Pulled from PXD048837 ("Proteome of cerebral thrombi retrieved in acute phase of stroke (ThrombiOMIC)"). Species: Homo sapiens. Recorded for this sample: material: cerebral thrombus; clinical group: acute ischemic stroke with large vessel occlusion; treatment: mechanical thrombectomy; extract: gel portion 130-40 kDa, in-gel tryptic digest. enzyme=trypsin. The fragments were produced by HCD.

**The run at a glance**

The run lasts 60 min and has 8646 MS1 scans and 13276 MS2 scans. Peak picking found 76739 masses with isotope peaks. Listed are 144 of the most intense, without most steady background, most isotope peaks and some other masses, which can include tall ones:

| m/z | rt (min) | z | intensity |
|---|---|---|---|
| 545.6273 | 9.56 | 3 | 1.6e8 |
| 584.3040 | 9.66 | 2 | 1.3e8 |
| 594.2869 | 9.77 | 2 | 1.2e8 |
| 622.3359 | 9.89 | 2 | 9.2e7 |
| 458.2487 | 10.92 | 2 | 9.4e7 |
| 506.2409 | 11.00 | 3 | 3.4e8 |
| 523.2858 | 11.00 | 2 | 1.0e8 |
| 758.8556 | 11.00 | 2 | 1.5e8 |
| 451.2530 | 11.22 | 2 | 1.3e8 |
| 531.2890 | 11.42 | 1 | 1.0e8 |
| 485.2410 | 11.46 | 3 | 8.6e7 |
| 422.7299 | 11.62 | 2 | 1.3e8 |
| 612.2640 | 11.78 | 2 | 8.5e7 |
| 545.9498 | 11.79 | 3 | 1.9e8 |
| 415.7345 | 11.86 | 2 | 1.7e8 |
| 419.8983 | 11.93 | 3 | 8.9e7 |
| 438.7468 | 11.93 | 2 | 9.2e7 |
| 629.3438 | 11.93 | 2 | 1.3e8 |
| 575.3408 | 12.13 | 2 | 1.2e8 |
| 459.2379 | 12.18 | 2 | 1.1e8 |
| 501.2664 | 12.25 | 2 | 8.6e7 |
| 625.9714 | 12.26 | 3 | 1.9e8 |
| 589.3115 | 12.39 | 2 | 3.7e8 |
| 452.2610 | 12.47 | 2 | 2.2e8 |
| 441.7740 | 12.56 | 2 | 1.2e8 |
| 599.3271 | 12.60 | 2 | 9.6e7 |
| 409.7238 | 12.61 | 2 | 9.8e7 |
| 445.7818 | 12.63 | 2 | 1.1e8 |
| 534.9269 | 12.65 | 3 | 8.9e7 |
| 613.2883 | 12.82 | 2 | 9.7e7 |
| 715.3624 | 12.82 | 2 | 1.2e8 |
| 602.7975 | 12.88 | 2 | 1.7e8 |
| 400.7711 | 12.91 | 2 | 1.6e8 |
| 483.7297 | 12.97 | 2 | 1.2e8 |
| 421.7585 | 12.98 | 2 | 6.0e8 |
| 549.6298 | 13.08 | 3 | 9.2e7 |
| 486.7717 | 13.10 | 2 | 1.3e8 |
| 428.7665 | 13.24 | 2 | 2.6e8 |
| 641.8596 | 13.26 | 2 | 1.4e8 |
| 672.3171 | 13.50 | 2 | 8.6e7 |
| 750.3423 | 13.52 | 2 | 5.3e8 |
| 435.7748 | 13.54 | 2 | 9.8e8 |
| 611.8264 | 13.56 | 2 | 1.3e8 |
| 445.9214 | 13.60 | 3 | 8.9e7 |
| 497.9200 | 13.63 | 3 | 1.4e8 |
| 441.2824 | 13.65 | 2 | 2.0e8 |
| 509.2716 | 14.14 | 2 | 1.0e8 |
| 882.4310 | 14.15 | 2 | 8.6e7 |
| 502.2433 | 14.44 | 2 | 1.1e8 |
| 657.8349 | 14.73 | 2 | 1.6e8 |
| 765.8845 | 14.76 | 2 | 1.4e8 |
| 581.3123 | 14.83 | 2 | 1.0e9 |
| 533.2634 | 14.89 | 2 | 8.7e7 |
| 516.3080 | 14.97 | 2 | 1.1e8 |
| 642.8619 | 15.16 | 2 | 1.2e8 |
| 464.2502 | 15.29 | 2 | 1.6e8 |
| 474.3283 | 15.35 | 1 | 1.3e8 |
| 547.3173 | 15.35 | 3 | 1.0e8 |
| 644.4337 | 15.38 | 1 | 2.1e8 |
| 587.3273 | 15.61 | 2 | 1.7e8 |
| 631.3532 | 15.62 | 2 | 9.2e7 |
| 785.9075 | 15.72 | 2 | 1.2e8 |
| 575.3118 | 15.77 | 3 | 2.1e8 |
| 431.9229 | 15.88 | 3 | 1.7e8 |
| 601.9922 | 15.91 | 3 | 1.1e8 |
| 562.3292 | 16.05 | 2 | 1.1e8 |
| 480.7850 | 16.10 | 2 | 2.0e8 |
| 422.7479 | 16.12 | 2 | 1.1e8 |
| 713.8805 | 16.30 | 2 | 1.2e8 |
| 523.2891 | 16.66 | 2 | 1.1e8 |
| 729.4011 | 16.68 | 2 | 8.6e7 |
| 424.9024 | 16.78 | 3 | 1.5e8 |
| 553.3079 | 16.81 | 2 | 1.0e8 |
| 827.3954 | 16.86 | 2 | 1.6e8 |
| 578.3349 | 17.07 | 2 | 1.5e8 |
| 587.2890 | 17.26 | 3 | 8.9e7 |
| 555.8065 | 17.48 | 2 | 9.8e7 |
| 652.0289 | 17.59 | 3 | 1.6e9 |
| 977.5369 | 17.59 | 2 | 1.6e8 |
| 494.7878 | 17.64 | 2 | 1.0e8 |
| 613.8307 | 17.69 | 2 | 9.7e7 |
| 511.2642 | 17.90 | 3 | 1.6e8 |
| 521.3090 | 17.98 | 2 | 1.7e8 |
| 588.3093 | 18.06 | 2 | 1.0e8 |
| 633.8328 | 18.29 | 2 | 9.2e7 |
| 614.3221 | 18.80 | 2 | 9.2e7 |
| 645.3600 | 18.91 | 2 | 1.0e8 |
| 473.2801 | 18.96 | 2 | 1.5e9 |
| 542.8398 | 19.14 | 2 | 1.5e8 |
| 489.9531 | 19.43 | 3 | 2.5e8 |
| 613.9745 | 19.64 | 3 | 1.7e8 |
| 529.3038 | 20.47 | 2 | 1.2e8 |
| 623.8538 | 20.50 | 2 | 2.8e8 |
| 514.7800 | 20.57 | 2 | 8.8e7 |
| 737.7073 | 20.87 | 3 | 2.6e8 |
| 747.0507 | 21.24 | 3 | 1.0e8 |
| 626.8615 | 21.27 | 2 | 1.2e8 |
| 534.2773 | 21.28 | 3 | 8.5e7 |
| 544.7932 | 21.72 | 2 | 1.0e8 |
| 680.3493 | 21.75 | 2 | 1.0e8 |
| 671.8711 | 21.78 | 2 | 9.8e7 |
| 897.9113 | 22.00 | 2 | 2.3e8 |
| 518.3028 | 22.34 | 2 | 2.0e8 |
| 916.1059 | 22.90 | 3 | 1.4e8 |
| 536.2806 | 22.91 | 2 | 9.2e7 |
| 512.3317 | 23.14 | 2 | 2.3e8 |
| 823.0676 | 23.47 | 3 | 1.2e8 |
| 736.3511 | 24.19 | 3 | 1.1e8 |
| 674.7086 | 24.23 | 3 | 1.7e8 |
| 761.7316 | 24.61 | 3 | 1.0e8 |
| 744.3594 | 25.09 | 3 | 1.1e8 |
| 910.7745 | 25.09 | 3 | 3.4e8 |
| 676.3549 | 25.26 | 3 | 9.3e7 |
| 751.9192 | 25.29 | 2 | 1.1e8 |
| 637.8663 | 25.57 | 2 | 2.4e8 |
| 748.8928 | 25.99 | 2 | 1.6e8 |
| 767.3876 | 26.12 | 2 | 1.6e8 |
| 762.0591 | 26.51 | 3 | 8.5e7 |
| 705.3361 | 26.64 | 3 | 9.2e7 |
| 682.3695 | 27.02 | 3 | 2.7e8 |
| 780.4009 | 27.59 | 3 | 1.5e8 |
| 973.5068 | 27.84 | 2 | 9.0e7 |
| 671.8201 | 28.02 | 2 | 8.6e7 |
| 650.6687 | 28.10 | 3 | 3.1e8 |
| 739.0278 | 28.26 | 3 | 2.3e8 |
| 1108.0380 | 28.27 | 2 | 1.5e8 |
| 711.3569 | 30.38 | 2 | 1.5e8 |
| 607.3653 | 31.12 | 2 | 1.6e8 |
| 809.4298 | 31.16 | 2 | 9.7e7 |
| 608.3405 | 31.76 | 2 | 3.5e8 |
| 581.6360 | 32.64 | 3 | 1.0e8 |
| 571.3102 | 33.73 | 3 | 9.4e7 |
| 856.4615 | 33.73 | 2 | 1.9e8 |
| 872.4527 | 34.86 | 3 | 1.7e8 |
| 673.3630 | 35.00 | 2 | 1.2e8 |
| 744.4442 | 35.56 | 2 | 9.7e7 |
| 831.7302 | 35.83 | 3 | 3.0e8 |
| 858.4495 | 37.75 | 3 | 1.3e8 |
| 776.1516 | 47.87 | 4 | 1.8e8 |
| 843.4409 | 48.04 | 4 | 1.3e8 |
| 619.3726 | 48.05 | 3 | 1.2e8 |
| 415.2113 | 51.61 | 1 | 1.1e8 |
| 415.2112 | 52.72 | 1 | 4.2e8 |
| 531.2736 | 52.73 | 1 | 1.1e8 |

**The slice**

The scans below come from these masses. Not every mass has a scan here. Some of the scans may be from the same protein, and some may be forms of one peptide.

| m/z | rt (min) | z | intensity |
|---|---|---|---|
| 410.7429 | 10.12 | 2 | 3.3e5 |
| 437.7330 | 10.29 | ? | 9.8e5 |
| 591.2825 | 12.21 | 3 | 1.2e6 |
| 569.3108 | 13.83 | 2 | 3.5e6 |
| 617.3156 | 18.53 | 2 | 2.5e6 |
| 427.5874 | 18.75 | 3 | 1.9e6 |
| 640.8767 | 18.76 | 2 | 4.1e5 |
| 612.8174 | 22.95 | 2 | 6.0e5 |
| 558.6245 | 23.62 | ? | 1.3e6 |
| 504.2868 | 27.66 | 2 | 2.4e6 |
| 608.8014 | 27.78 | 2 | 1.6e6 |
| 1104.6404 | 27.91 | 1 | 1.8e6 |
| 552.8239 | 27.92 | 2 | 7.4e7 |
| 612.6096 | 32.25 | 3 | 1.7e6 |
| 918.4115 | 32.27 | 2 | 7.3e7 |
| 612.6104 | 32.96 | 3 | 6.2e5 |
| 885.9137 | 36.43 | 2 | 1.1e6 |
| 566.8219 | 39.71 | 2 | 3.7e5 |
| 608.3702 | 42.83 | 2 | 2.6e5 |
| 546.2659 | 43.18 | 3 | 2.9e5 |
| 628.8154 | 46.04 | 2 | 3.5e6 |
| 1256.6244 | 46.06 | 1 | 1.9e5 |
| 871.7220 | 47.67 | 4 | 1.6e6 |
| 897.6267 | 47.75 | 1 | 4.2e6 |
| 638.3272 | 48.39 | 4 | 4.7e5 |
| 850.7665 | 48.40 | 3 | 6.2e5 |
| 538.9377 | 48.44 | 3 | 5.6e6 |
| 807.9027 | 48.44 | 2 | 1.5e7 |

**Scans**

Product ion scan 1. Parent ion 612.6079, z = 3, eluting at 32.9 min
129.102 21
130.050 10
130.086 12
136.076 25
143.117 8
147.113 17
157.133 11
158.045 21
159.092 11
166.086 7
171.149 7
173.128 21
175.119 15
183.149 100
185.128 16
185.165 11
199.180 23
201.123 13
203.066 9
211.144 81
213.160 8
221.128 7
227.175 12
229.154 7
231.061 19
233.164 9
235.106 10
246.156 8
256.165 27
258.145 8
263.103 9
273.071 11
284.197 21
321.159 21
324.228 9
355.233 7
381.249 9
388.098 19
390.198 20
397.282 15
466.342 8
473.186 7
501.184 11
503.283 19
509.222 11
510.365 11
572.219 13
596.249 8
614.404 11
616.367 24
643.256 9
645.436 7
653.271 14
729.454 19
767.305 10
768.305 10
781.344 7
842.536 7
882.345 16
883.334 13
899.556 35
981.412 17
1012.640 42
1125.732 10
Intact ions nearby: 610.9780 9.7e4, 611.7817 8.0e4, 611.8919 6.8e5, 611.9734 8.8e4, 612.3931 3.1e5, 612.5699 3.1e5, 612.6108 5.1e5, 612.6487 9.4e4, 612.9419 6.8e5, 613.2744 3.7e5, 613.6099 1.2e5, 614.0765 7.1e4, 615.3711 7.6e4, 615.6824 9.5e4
Assigned peaks:
y1: 147.113
y2: 321.159
y4: 509.222
y5: 596.249
y6: 653.271
y8: 882.345
y9: 981.412
b1: 158.045
b2: 273.071
b3: 388.098
b4: 501.184
b5: 572.219
b6: 643.256
y1-H2O: 129.102
y1-NH3: 130.086
a1: 130.050
a4: 473.186
int IAA: 256.165
int ALV: 284.197
int AALV: 355.233
Possible sequences:
#1 [+42.0106]-DDDIAALVVDNGSGMC[+71.0371]K, high

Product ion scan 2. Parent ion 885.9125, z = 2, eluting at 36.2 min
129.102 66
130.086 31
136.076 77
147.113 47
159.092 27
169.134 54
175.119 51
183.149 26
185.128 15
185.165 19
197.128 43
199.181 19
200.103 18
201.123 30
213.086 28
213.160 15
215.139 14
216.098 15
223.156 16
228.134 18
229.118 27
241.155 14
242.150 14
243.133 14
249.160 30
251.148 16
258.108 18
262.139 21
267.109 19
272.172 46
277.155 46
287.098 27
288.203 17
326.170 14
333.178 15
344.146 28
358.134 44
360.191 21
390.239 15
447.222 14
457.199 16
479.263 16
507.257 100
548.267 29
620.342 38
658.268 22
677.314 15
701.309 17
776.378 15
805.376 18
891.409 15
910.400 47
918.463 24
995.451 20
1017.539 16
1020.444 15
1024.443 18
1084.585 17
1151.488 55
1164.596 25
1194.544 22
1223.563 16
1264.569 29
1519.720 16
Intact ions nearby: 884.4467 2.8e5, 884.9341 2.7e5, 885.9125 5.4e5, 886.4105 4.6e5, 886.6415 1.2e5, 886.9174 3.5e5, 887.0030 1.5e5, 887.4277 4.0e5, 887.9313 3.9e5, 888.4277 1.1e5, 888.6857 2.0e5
Assigned peaks:
y1: 147.113
y2: 262.139
y3: 333.178
y4: 447.222
y5: 548.267
y7: 776.378
y8: 891.409
y9: 1020.444
y10: 1151.488
y11: 1264.569
b2: 241.155
b4: 507.257
b5: 620.342
b8: 995.451
b10: 1223.563
y1-H2O: 129.102
y1-NH3: 130.086
a2: 213.160
a4: 479.263
int DLD: 344.146
Possible sequences:
#1 [+27.9949]-VIEHIMEDLDTNADK, medium

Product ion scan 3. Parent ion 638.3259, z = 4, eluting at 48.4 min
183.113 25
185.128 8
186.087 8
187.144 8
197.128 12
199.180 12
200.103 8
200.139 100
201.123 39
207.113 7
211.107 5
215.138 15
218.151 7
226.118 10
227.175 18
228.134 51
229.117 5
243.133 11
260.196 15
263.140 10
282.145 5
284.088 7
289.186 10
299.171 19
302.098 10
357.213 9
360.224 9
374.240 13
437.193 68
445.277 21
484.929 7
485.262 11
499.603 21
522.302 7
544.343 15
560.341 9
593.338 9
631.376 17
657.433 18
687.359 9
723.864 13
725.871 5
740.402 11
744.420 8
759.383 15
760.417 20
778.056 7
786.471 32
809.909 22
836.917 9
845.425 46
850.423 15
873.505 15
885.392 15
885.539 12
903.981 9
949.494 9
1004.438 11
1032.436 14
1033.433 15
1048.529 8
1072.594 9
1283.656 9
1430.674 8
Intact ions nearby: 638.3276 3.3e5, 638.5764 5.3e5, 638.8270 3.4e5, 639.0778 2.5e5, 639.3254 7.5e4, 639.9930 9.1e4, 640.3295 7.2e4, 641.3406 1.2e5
Assigned peaks:
y2: 218.151
y3: 289.186
y4: 360.224
y6: 560.341
y7: 631.376
y8: 760.417
y9: 873.505
y11: 1072.594
y12++: 593.338
y14++: 725.871
y17++: 903.981
b2: 201.123
y2-H2O: 200.139
b2-H2O: 183.113
Possible sequences:
#1 SLEGDLEDLKDQIAQLEASLAAAK plus a sodium ion in place of a proton (+21.982 Da), site not determined, fairly high

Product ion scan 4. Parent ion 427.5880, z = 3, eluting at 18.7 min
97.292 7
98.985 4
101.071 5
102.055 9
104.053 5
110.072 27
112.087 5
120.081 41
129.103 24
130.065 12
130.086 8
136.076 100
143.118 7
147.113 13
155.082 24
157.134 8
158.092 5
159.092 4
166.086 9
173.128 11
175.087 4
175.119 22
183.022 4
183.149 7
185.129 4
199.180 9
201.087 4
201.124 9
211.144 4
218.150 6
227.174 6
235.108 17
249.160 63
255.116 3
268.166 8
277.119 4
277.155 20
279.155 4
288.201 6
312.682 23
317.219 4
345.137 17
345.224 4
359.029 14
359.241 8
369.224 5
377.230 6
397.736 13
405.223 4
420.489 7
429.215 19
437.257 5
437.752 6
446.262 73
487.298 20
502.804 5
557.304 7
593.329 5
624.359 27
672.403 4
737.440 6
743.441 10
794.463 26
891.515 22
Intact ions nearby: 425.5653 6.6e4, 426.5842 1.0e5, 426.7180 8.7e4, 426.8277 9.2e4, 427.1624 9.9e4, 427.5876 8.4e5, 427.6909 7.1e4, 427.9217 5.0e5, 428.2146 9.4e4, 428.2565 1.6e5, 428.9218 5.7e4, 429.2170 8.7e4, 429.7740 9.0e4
Assigned peaks:
y1: 175.119
y2: 288.201
y3: 359.241
y5: 624.359
y5++: 312.682
y6: 737.440
y6++: 369.224
y8: 891.515
y8++: 446.262
y9++: 502.804
b2: 277.155
b7: 794.463
b7++: 397.736
y1-NH3: 158.092
y8-NH3++: 437.752
a2: 249.160
int PG: 155.082
int AL-CO: 157.134
int LP-CO: 183.149
int AL: 185.129
int LP: 211.144
int LPG: 268.166
int PGLH: 405.223
Imm-Q: 101.071
Imm-H: 110.072
Imm-R-NH3: 112.087
Imm-Y: 136.076
Possible sequences:
#1 LYLPGLHQALR, high

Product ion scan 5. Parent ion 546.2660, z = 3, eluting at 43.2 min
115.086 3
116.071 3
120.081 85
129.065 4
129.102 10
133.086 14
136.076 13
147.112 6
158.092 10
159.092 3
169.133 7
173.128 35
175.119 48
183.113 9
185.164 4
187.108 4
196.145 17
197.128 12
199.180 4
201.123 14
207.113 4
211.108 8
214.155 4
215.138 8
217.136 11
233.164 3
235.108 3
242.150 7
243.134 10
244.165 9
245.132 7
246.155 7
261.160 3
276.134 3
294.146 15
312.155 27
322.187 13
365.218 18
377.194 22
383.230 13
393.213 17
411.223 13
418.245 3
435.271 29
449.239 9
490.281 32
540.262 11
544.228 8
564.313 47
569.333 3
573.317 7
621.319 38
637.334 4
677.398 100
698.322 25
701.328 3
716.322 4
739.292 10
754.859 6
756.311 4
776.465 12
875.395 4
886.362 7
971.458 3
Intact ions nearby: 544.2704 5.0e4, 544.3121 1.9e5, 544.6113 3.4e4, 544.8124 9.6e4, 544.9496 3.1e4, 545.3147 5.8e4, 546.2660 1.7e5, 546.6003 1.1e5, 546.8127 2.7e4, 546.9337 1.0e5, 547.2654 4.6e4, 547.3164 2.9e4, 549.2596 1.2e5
Assigned peaks:
y1: 175.119
y2: 246.155
y3: 377.194
y4: 490.281
y5: 621.319
y11++: 698.322
y12++: 754.859
b2: 242.150
b6: 756.311
y1-NH3: 158.092
b3-NH3: 312.155
b6-NH3: 739.292
b7-NH3: 886.362
a2: 214.155
precursor-H2O+++: 540.262
Imm-F: 120.081
Possible sequences:
#1 QLSFEEFIMLMAR, carrying a sodium ion in place of a proton (+21.982 Da) at an undetermined site, fairly high

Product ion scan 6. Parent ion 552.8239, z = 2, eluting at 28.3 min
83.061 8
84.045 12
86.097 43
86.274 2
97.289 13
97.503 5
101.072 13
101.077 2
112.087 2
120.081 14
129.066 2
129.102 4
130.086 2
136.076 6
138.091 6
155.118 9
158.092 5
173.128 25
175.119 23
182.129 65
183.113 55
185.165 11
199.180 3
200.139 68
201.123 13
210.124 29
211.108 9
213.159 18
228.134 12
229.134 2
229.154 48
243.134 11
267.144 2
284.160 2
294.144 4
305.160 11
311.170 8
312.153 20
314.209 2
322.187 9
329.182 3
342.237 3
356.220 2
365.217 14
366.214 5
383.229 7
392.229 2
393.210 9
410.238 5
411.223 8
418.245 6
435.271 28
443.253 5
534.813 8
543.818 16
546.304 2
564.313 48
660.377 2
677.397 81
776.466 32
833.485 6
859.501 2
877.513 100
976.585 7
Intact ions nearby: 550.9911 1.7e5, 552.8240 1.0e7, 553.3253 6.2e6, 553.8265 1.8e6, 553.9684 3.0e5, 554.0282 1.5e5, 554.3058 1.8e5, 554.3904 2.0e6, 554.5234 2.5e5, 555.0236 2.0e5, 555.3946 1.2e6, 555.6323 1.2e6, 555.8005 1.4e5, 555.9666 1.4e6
Assigned peaks:
y1: 175.119
y2: 322.187
y3: 435.271
y4: 564.313
y5: 677.397
y6: 776.466
y7: 877.513
y8: 976.585
b2: 228.134
b3: 329.182
y1-NH3: 158.092
y2-NH3: 305.160
y3-NH3: 418.245
y4-H2O: 546.304
y5-NH3: 660.377
y7-H2O: 859.501
b2-H2O: 210.124
b2-NH3: 211.108
b3-H2O: 311.170
b3-NH3: 312.153
b4-H2O: 410.238
b4-NH3: 411.223
a1: 101.072
a2: 200.139
precursor-H2O++: 543.818
int VT-CO: 173.128
int VT-H2O: 183.113
int VL-CO: 185.165
int VT: 201.123
int VL: 213.159
int LE: 243.134
int TVL: 314.209
int LEL: 356.220
int TVLE: 443.253
Imm-E-H2O: 84.045
Imm-L/I: 86.097
Imm-R-NH3: 112.087
Imm-F: 120.081
Possible sequences:
#1 QVTVLELFR, high

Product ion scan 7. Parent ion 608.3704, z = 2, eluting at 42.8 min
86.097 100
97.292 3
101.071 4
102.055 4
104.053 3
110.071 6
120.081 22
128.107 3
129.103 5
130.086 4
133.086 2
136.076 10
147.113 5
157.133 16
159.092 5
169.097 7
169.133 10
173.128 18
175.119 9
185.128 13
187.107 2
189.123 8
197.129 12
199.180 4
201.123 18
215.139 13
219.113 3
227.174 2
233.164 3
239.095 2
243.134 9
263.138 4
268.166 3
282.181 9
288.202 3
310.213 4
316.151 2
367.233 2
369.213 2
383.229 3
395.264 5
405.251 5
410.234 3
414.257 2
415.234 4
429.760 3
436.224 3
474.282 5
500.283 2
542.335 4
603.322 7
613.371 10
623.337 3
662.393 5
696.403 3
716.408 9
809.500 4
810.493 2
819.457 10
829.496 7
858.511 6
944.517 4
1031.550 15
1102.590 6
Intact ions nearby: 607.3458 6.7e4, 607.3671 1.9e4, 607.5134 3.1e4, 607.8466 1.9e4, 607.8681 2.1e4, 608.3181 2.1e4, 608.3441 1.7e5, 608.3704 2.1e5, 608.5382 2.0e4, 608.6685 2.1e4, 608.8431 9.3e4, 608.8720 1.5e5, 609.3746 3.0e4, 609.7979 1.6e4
Assigned peaks: none made
Possible sequences: no confident match

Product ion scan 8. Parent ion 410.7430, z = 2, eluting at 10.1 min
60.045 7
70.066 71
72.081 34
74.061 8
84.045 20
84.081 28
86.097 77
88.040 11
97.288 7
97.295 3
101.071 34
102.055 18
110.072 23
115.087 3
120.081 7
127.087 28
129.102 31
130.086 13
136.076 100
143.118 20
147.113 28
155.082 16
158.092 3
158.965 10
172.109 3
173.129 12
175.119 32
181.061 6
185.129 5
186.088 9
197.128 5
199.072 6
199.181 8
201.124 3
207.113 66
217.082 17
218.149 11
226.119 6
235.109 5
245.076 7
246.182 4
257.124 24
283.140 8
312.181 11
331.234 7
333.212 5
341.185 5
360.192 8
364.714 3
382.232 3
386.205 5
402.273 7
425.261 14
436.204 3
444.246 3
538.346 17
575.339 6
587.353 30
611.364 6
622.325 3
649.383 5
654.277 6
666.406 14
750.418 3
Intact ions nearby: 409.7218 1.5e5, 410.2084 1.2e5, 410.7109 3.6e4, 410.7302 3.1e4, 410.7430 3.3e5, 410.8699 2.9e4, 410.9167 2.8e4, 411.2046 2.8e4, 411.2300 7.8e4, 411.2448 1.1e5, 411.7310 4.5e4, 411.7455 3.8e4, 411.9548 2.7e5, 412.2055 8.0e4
Assigned peaks:
y1: 175.119
y2: 312.181
y3: 425.261
y4: 538.346
y5: 666.406
y6++: 382.232
b2: 155.082
b3: 283.140
y1-NH3: 158.092
y5-NH3: 649.383
a2: 127.087
Imm-P: 70.066
Imm-Q-NH3: 84.045
Imm-L/I: 86.097
Imm-Q: 101.071
Imm-H: 110.072
Possible sequences:
#1 GPQILHR, high
Likely co-fragmented peptide: AYGQALAK, 2+, precursor 411.23. Ions: y1 147.113, y2 218.149, b2 235.109, y3 331.234, y4 402.273, y6 587.353, y7 750.418

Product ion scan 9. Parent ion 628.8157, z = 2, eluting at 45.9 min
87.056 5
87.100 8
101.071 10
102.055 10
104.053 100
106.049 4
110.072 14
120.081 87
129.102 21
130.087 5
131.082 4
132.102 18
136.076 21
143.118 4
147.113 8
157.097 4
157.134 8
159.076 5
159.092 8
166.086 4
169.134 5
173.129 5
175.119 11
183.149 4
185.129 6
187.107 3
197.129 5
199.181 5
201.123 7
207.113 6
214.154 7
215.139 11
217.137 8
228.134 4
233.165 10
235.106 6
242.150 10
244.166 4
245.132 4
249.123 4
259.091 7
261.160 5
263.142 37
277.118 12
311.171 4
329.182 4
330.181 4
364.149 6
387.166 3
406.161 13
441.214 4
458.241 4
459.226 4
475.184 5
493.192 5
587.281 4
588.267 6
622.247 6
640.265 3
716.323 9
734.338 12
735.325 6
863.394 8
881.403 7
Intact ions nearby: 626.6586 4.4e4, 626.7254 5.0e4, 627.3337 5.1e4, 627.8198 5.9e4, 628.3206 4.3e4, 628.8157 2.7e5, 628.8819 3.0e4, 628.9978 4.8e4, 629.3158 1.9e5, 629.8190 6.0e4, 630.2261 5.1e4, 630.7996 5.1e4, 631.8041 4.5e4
Assigned peaks:
y1: 132.102
y2: 263.142
b2: 242.150
b3: 329.182
b6: 734.338
b7: 881.403
y2-H2O: 245.132
b3-H2O: 311.171
b4-H2O: 458.241
b4-NH3: 459.226
b5-H2O: 587.281
b5-NH3: 588.267
b6-H2O: 716.323
b7-H2O: 863.394
a1: 101.071
a2: 214.154
int LS-CO: 173.129
int LS: 201.123
int SF-CO: 207.113
int FI-CO: 233.165
int SF: 235.106
int FE-CO: 249.123
int EE: 259.091
int FI: 261.160
int FE: 277.118
int SFE: 364.149
int FEE: 406.161
int SFEE: 493.192
Imm-E: 102.055
Imm-M: 104.053
Imm-F: 120.081
Possible sequences:
#1 QLSFEEFIML, high

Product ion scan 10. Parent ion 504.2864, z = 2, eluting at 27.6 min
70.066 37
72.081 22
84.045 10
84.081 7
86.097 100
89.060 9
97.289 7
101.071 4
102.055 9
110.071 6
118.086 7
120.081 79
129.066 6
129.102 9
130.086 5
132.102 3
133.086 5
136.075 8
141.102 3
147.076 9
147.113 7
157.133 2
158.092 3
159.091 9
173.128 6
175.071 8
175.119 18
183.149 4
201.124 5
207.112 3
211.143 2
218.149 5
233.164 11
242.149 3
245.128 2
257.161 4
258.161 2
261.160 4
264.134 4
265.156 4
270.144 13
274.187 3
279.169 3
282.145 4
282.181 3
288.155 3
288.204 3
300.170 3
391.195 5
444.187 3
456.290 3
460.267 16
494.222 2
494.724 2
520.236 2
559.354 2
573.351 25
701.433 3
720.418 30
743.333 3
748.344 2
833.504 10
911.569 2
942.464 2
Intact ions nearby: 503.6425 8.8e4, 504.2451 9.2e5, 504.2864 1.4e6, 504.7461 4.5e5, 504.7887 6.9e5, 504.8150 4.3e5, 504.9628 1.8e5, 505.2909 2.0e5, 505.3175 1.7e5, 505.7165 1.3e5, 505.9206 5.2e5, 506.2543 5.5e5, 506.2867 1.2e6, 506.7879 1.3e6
Assigned peaks:
y1: 175.119
y2: 274.187
y3: 460.267
y4: 573.351
y5: 720.418
y6: 833.504
b2: 175.071
b3: 288.155
y1-NH3: 158.092
y2-NH3: 257.161
b3-H2O: 270.144
a2: 147.076
int SL-CO: 173.128
int SL: 201.124
int LF-CO: 233.164
int LF: 261.160
int LW: 300.170
Imm-V: 72.081
Imm-L/I: 86.097
Imm-F: 120.081
Imm-W: 159.091
Possible sequences:
#1 SSLFLWVR, high

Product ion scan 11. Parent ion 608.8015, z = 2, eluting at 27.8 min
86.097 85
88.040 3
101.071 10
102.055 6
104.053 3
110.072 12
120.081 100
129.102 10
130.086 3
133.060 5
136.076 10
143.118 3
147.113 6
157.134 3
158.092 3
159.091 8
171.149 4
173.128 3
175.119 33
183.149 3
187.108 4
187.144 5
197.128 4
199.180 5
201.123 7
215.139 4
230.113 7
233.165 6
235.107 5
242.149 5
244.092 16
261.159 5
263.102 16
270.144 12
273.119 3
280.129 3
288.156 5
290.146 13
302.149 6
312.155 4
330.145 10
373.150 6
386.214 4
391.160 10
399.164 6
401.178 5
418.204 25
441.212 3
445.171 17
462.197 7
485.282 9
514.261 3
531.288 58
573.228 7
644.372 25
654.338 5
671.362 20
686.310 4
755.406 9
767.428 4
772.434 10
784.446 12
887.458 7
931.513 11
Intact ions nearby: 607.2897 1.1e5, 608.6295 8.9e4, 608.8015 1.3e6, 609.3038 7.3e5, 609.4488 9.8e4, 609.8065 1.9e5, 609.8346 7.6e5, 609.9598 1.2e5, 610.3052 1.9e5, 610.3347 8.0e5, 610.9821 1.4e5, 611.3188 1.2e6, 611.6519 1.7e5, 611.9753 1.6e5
Assigned peaks:
y1: 175.119
y2: 290.146
y3: 418.204
y4: 531.288
y5: 644.372
y6: 772.434
y7: 887.458
b3: 330.145
b4: 445.171
b5: 573.228
b6: 686.310
y1-NH3: 158.092
y2-NH3: 273.119
y3-NH3: 401.178
y4-NH3: 514.261
y6-NH3: 755.406
a3: 302.149
int FD-CO: 235.107
int QI: 242.149
int DQ: 244.092
int FD: 263.102
int FDQ: 391.160
int AFDQ: 462.197
Imm-L/I: 86.097
Imm-D: 88.040
Imm-Q: 101.071
Imm-F: 120.081
Possible sequences:
#1 [-17.0265]-QAFDQILQDR, high

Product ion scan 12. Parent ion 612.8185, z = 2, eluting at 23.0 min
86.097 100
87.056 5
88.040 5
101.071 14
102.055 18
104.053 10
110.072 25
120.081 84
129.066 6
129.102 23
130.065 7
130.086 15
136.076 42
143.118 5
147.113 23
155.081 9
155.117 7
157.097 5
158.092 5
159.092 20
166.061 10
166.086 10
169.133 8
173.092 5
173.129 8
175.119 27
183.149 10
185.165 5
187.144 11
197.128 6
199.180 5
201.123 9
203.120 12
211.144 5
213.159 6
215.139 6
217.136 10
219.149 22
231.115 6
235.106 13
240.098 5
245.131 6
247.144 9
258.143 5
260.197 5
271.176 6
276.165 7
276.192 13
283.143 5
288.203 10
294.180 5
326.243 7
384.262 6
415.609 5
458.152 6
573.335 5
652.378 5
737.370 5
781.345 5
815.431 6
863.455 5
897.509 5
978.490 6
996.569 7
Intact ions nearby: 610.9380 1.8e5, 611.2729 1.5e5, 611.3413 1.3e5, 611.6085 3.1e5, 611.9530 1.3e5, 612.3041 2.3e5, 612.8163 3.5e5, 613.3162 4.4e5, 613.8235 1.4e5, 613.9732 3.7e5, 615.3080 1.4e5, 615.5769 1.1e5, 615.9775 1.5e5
Assigned peaks:
y1: 147.113
y2: 294.180
y7: 815.431
y8: 978.490
b2: 247.144
y1-H2O: 129.102
y1-NH3: 130.086
a2: 219.149
Imm-L/I: 86.097
Imm-F: 120.081
Imm-Y: 136.076
Possible sequences:
#1 VFYYSTGIFK, medium

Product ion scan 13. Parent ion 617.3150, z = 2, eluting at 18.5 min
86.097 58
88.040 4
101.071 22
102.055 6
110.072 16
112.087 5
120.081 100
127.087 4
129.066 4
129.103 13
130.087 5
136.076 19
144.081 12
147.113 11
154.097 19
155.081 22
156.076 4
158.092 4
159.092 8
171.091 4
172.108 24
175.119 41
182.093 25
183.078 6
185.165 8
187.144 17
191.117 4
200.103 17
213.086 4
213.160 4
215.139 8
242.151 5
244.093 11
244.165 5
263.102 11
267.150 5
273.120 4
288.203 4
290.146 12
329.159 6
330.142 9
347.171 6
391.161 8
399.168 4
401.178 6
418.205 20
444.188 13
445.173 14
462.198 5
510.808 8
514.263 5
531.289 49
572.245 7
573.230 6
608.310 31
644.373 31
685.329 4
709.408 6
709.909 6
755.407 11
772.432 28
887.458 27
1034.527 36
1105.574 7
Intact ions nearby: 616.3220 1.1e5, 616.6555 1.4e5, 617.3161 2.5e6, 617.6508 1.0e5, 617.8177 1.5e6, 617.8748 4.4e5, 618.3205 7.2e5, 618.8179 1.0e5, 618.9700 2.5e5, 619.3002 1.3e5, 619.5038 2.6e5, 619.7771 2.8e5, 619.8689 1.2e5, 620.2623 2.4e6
Against scan 11, this peptide measures about 17.03 Da heavier. Shared peaks include scan 11's y1, y2, y3, y4, y5, y6 and y7. Moved by the same mass: scan 11's b3 to 347.171, b4 to 462.198.
Assigned peaks:
y1: 175.119
y2: 290.146
y3: 418.205
y4: 531.289
y5: 644.373
y6: 772.432
y7: 887.458
y8: 1034.527
y9: 1105.574
b2: 200.103
b3: 347.171
b4: 462.198
y1-NH3: 158.092
y2-NH3: 273.120
y3-NH3: 401.178
y4-NH3: 514.263
y6-NH3: 755.407
b2-H2O: 182.093
b2-NH3: 183.078
b3-H2O: 329.159
b3-NH3: 330.142
b4-H2O: 444.188
b4-NH3: 445.173
b5-H2O: 572.245
b5-NH3: 573.230
b6-H2O: 685.329
a1: 101.071
a2: 172.108
precursor-H2O++: 608.310
int QI: 242.151
int DQ: 244.093
int FD: 263.102
int FDQ: 391.161
Imm-L/I: 86.097
Imm-D: 88.040
Imm-R-NH3: 112.087
Imm-F: 120.081
Possible sequences:
#1 QAFDQILQDR, high

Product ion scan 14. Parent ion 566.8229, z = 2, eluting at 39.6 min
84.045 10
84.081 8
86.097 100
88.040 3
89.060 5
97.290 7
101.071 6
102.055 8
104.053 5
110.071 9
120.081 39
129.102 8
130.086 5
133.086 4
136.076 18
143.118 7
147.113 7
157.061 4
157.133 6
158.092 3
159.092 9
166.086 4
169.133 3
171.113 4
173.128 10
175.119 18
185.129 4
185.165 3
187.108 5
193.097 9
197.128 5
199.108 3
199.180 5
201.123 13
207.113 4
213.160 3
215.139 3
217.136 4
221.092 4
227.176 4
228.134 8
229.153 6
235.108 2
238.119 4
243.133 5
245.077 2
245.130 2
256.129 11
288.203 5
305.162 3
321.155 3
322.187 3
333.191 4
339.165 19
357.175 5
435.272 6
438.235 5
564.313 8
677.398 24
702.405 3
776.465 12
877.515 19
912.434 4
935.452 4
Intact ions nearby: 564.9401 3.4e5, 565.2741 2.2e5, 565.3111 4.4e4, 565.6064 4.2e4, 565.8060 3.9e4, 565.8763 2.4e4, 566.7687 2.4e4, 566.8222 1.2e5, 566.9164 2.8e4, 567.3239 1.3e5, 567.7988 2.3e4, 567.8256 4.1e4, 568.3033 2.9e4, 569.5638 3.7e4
Relative to scan 6, this peptide measures about 28.00 Da heavier. The peaks in common include that scan's y1, y2, y3, y4, y5, y6 and y7. Shifted by that mass: that scan's b2 to 256.129, b3 to 357.175.
Assigned peaks:
y1: 175.119
y2: 322.187
y3: 435.272
y4: 564.313
y5: 677.398
y6: 776.465
y7: 877.515
b1: 157.061
b2: 256.129
b3: 357.175
y1-NH3: 158.092
y2-NH3: 305.162
b2-H2O: 238.119
b3-H2O: 339.165
b4-H2O: 438.235
a2: 228.134
int VT-CO: 173.128
int VL-CO: 185.165
int VT: 201.123
int VL: 213.160
int LE-CO: 215.139
int LE: 243.133
Imm-E-H2O: 84.045
Imm-L/I: 86.097
Imm-Q: 101.071
Imm-E: 102.055
Imm-F: 120.081
Possible sequences:
#1 [+27.9949]-QVTVLELFR, fairly high

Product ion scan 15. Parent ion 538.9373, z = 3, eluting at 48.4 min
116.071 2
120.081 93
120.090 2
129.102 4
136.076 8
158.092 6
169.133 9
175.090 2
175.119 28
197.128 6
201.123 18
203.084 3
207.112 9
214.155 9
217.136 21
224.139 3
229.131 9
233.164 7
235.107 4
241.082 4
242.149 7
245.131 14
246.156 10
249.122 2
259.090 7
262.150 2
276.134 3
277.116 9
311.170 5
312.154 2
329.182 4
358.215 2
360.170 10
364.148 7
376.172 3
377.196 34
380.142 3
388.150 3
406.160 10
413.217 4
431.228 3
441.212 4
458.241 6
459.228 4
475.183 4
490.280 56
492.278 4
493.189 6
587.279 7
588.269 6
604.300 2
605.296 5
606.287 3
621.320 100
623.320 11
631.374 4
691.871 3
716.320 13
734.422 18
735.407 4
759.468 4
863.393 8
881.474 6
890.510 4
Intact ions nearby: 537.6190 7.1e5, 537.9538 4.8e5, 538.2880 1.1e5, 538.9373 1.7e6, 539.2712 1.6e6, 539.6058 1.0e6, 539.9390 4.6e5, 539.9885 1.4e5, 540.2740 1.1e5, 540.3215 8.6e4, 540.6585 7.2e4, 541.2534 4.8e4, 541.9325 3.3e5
Against scan 5, this peptide measures about 21.99 Da lighter. The peaks in common include scan 5's b2, y1, y2, y3, y4 and y5.
Assigned peaks:
y1: 175.119
y2: 246.156
y3: 377.196
y4: 490.280
y5: 621.320
y7: 881.474
b2: 242.149
b3: 329.182
b5: 605.296
y1-NH3: 158.092
y2-NH3: 229.131
y3-NH3: 360.170
y5-NH3: 604.300
b2-H2O: 224.139
b3-NH3: 312.154
b4-H2O: 458.241
b4-NH3: 459.228
b5-H2O: 587.279
b5-NH3: 588.269
b6-H2O: 716.320
b7-H2O: 863.393
a2: 214.155
int MA-CO: 175.090
int LS: 201.123
int MA: 203.084
int SF-CO: 207.112
int IM-CO: 217.136
int SF: 235.107
int EE-H2O: 241.082
int IM: 245.131
int FE-CO: 249.122
int EE: 259.090
int FE: 277.116
int IML: 358.215
int SFE: 364.148
int MLM: 376.172
int FEE-H2O: 388.150
int FEE: 406.160
int SFEE: 493.189
Imm-F: 120.081
Possible sequences:
#1 QLSFEEFIMLMAR, high

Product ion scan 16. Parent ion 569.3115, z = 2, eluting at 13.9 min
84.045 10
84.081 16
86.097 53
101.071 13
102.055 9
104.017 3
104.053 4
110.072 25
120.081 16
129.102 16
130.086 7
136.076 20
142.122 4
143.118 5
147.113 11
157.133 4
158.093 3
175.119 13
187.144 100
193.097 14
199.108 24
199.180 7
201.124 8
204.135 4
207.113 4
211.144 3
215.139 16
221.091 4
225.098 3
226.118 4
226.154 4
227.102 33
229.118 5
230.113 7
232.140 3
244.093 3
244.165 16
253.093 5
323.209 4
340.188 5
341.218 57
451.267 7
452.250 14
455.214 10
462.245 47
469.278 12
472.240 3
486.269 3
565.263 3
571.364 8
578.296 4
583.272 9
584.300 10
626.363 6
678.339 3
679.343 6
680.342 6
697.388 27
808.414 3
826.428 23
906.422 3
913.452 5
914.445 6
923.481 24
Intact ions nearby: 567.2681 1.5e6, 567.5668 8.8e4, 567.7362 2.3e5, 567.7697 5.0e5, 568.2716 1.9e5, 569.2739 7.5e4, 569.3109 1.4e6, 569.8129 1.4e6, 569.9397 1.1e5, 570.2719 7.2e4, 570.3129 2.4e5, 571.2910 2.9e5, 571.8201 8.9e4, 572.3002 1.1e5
Assigned peaks:
y1: 147.113
y2: 244.165
y3: 341.218
y4: 469.278
y5: 584.300
y6: 697.388
y7: 826.428
y8: 923.481
y8++: 462.245
b2: 215.139
y1-H2O: 129.102
y1-NH3: 130.086
y2-H2O: 226.154
y3-H2O: 323.209
y4-H2O: 451.267
y4-NH3: 452.250
y6-H2O++: 340.188
y7-H2O: 808.414
a2: 187.144
int PE-CO: 199.108
int LD-CO: 201.124
int IP: 211.144
int QP: 226.118
int PE: 227.102
int LD: 229.118
int DQ: 244.093
int PELD: 455.214
int PELDQ: 583.272
Imm-E-H2O: 84.045
Imm-K-NH3: 84.081
Imm-L/I: 86.097
Imm-Q: 101.071
Imm-E: 102.055
Possible sequences:
#1 TIPELDQPPK, high

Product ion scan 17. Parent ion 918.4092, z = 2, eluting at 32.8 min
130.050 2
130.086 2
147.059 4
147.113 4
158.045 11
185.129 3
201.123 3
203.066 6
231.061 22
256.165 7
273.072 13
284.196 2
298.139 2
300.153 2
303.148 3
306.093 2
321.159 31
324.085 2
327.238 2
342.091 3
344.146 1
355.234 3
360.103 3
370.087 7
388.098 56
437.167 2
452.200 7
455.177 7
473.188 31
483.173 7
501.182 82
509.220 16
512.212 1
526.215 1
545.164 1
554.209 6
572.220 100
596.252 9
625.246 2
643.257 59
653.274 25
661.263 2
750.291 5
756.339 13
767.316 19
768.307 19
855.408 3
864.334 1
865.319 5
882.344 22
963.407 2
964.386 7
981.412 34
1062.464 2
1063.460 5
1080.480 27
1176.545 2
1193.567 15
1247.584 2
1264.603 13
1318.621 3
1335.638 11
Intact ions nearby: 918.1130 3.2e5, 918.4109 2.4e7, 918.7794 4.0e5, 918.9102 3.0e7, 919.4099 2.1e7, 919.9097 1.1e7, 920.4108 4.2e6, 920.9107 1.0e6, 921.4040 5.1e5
Same neutral mass as scan 1, at another charge and at about the same time. Shared peaks include scan 1's b6, y1, y2, y4, y5, y6, y8 and y9.
Assigned peaks:
y1: 147.113
y2: 321.159
y3: 452.200
y4: 509.220
y5: 596.252
y6: 653.274
y7: 767.316
y8: 882.344
y9: 981.412
y10: 1080.480
y11: 1193.567
y12: 1264.603
y13: 1335.638
b1: 158.045
b2: 273.072
b3: 388.098
b4: 501.182
b5: 572.220
b6: 643.257
b7: 756.339
b8: 855.408
y1-NH3: 130.086
y2-H2O: 303.148
y7-NH3: 750.291
y8-H2O: 864.334
y8-NH3: 865.319
y9-H2O: 963.407
y9-NH3: 964.386
y10-H2O: 1062.464
y10-NH3: 1063.460
y11-NH3: 1176.545
y12-NH3: 1247.584
y13-NH3: 1318.621
b3-H2O: 370.087
b4-H2O: 483.173
b5-H2O: 554.209
b6-H2O: 625.246
a1: 130.050
a3: 360.103
a4: 473.188
int IA: 185.129
int DD-CO: 203.066
int DD: 231.061
int IAA: 256.165
int ALV: 284.196
int DIA: 300.153
int MC[+71.0371]: 306.093
int DDI: 344.146
int AALV: 355.234
Possible sequences:
#1 [+42.0106]-DDDIAALVVDNGSGMC[+71.0371]K, high

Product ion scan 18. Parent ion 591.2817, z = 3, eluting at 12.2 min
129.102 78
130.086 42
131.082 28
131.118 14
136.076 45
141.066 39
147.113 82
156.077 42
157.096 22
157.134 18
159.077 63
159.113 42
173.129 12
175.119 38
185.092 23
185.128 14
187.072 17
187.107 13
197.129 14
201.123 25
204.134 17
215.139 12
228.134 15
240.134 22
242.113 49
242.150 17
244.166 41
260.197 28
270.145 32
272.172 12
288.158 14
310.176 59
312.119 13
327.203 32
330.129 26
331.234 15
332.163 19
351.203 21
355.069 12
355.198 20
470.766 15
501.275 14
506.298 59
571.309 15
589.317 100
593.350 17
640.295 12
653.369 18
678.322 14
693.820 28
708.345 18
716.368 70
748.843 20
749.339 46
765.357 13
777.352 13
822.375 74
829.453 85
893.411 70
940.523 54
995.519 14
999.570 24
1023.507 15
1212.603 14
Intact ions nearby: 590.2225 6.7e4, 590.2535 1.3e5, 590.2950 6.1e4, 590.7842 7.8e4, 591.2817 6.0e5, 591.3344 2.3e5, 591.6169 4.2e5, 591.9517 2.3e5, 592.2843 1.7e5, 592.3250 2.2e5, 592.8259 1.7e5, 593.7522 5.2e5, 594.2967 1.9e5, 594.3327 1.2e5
Assigned peaks:
y1: 147.113
y2: 310.176
y4: 506.298
y5: 653.369
y11++: 693.820
b2: 159.077
y1-H2O: 129.102
y1-NH3: 130.086
y12-H2O++: 748.843
y12-NH3++: 749.339
b2-H2O: 141.066
b3-H2O: 240.134
a2: 131.082
Imm-Y: 136.076
Possible sequences:
#1 ASVQC[+71.0371]DNSDKFPVYK, high

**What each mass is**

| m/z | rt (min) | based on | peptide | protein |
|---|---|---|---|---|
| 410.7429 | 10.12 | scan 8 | GPQILHR | TREML1 |
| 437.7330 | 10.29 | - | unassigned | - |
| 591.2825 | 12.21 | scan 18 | ASVQC[+71.0371]DNSDKFPVYK | GP1BA |
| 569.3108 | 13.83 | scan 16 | TIPELDQPPK | GP1BA |
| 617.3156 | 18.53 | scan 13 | QAFDQILQDR | ITGA2 |
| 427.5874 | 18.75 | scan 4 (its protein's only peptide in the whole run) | LYLPGLHQALR | APOBR (rests on one peptide) |
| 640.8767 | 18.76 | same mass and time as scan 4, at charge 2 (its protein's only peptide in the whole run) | LYLPGLHQALR | APOBR (rests on one peptide) |
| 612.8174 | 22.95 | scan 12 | VFYYSTGIFK (uncertain) | SLC2A3 (or a close relative), if the peptide is right |
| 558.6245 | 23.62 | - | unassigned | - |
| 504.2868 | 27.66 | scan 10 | SSLFLWVR | GP1BA |
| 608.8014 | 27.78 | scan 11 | [-17.0265]-QAFDQILQDR | ITGA2 |
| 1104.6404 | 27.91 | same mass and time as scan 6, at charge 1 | QVTVLELFR | SLC2A3 (or a close relative) |
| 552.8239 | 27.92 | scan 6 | QVTVLELFR | SLC2A3 (or a close relative) |
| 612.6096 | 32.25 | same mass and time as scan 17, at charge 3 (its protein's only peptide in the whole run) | [+42.0106]-DDDIAALVVDNGSGMC[+71.0371]K | ACTB (rests on one peptide) |
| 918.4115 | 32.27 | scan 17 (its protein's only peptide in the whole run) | [+42.0106]-DDDIAALVVDNGSGMC[+71.0371]K | ACTB (rests on one peptide) |
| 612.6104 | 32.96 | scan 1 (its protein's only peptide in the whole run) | [+42.0106]-DDDIAALVVDNGSGMC[+71.0371]K | ACTB (rests on one peptide) |
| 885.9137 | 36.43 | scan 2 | [+27.9949]-VIEHIMEDLDTNADK (uncertain) | S100A9, if the peptide is right |
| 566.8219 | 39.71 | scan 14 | [+27.9949]-QVTVLELFR | SLC2A3 (or a close relative) |
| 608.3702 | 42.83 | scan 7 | unassigned | - |
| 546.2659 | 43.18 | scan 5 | QLSFEEFIMLMAR, carrying a sodium ion in place of a proton (+21.982 Da) at an undetermined site | S100A9 |
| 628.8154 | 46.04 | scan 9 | QLSFEEFIML | S100A9 |
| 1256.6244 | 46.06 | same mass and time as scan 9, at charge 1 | QLSFEEFIML | S100A9 |
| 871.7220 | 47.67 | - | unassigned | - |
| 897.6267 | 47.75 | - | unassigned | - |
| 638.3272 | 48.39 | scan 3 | SLEGDLEDLKDQIAQLEASLAAAK, carrying a sodium ion in place of a proton (+21.982 Da) at an undetermined site | LMNB1 |
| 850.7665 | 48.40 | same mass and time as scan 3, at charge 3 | SLEGDLEDLKDQIAQLEASLAAAK and a sodium ion in place of a proton (+21.982 Da), position not fixed by the fragments | LMNB1 |
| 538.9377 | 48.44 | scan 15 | QLSFEEFIMLMAR | S100A9 |
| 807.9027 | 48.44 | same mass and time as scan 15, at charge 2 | QLSFEEFIMLMAR | S100A9 |

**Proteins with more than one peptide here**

- Scans 5, 9 and 15: 2 peptides of Protein S100-A9 (S100A9, P06702). These scans cover residues 73-85 of its 114 residues. Scan 2 may belong here too.
- Scans 10, 16 and 18: 3 peptides of Platelet glycoprotein Ib alpha chain (GP1BA, P07359). These scans cover residues 260-274, 494-503 and 607-614 of its 652 residues.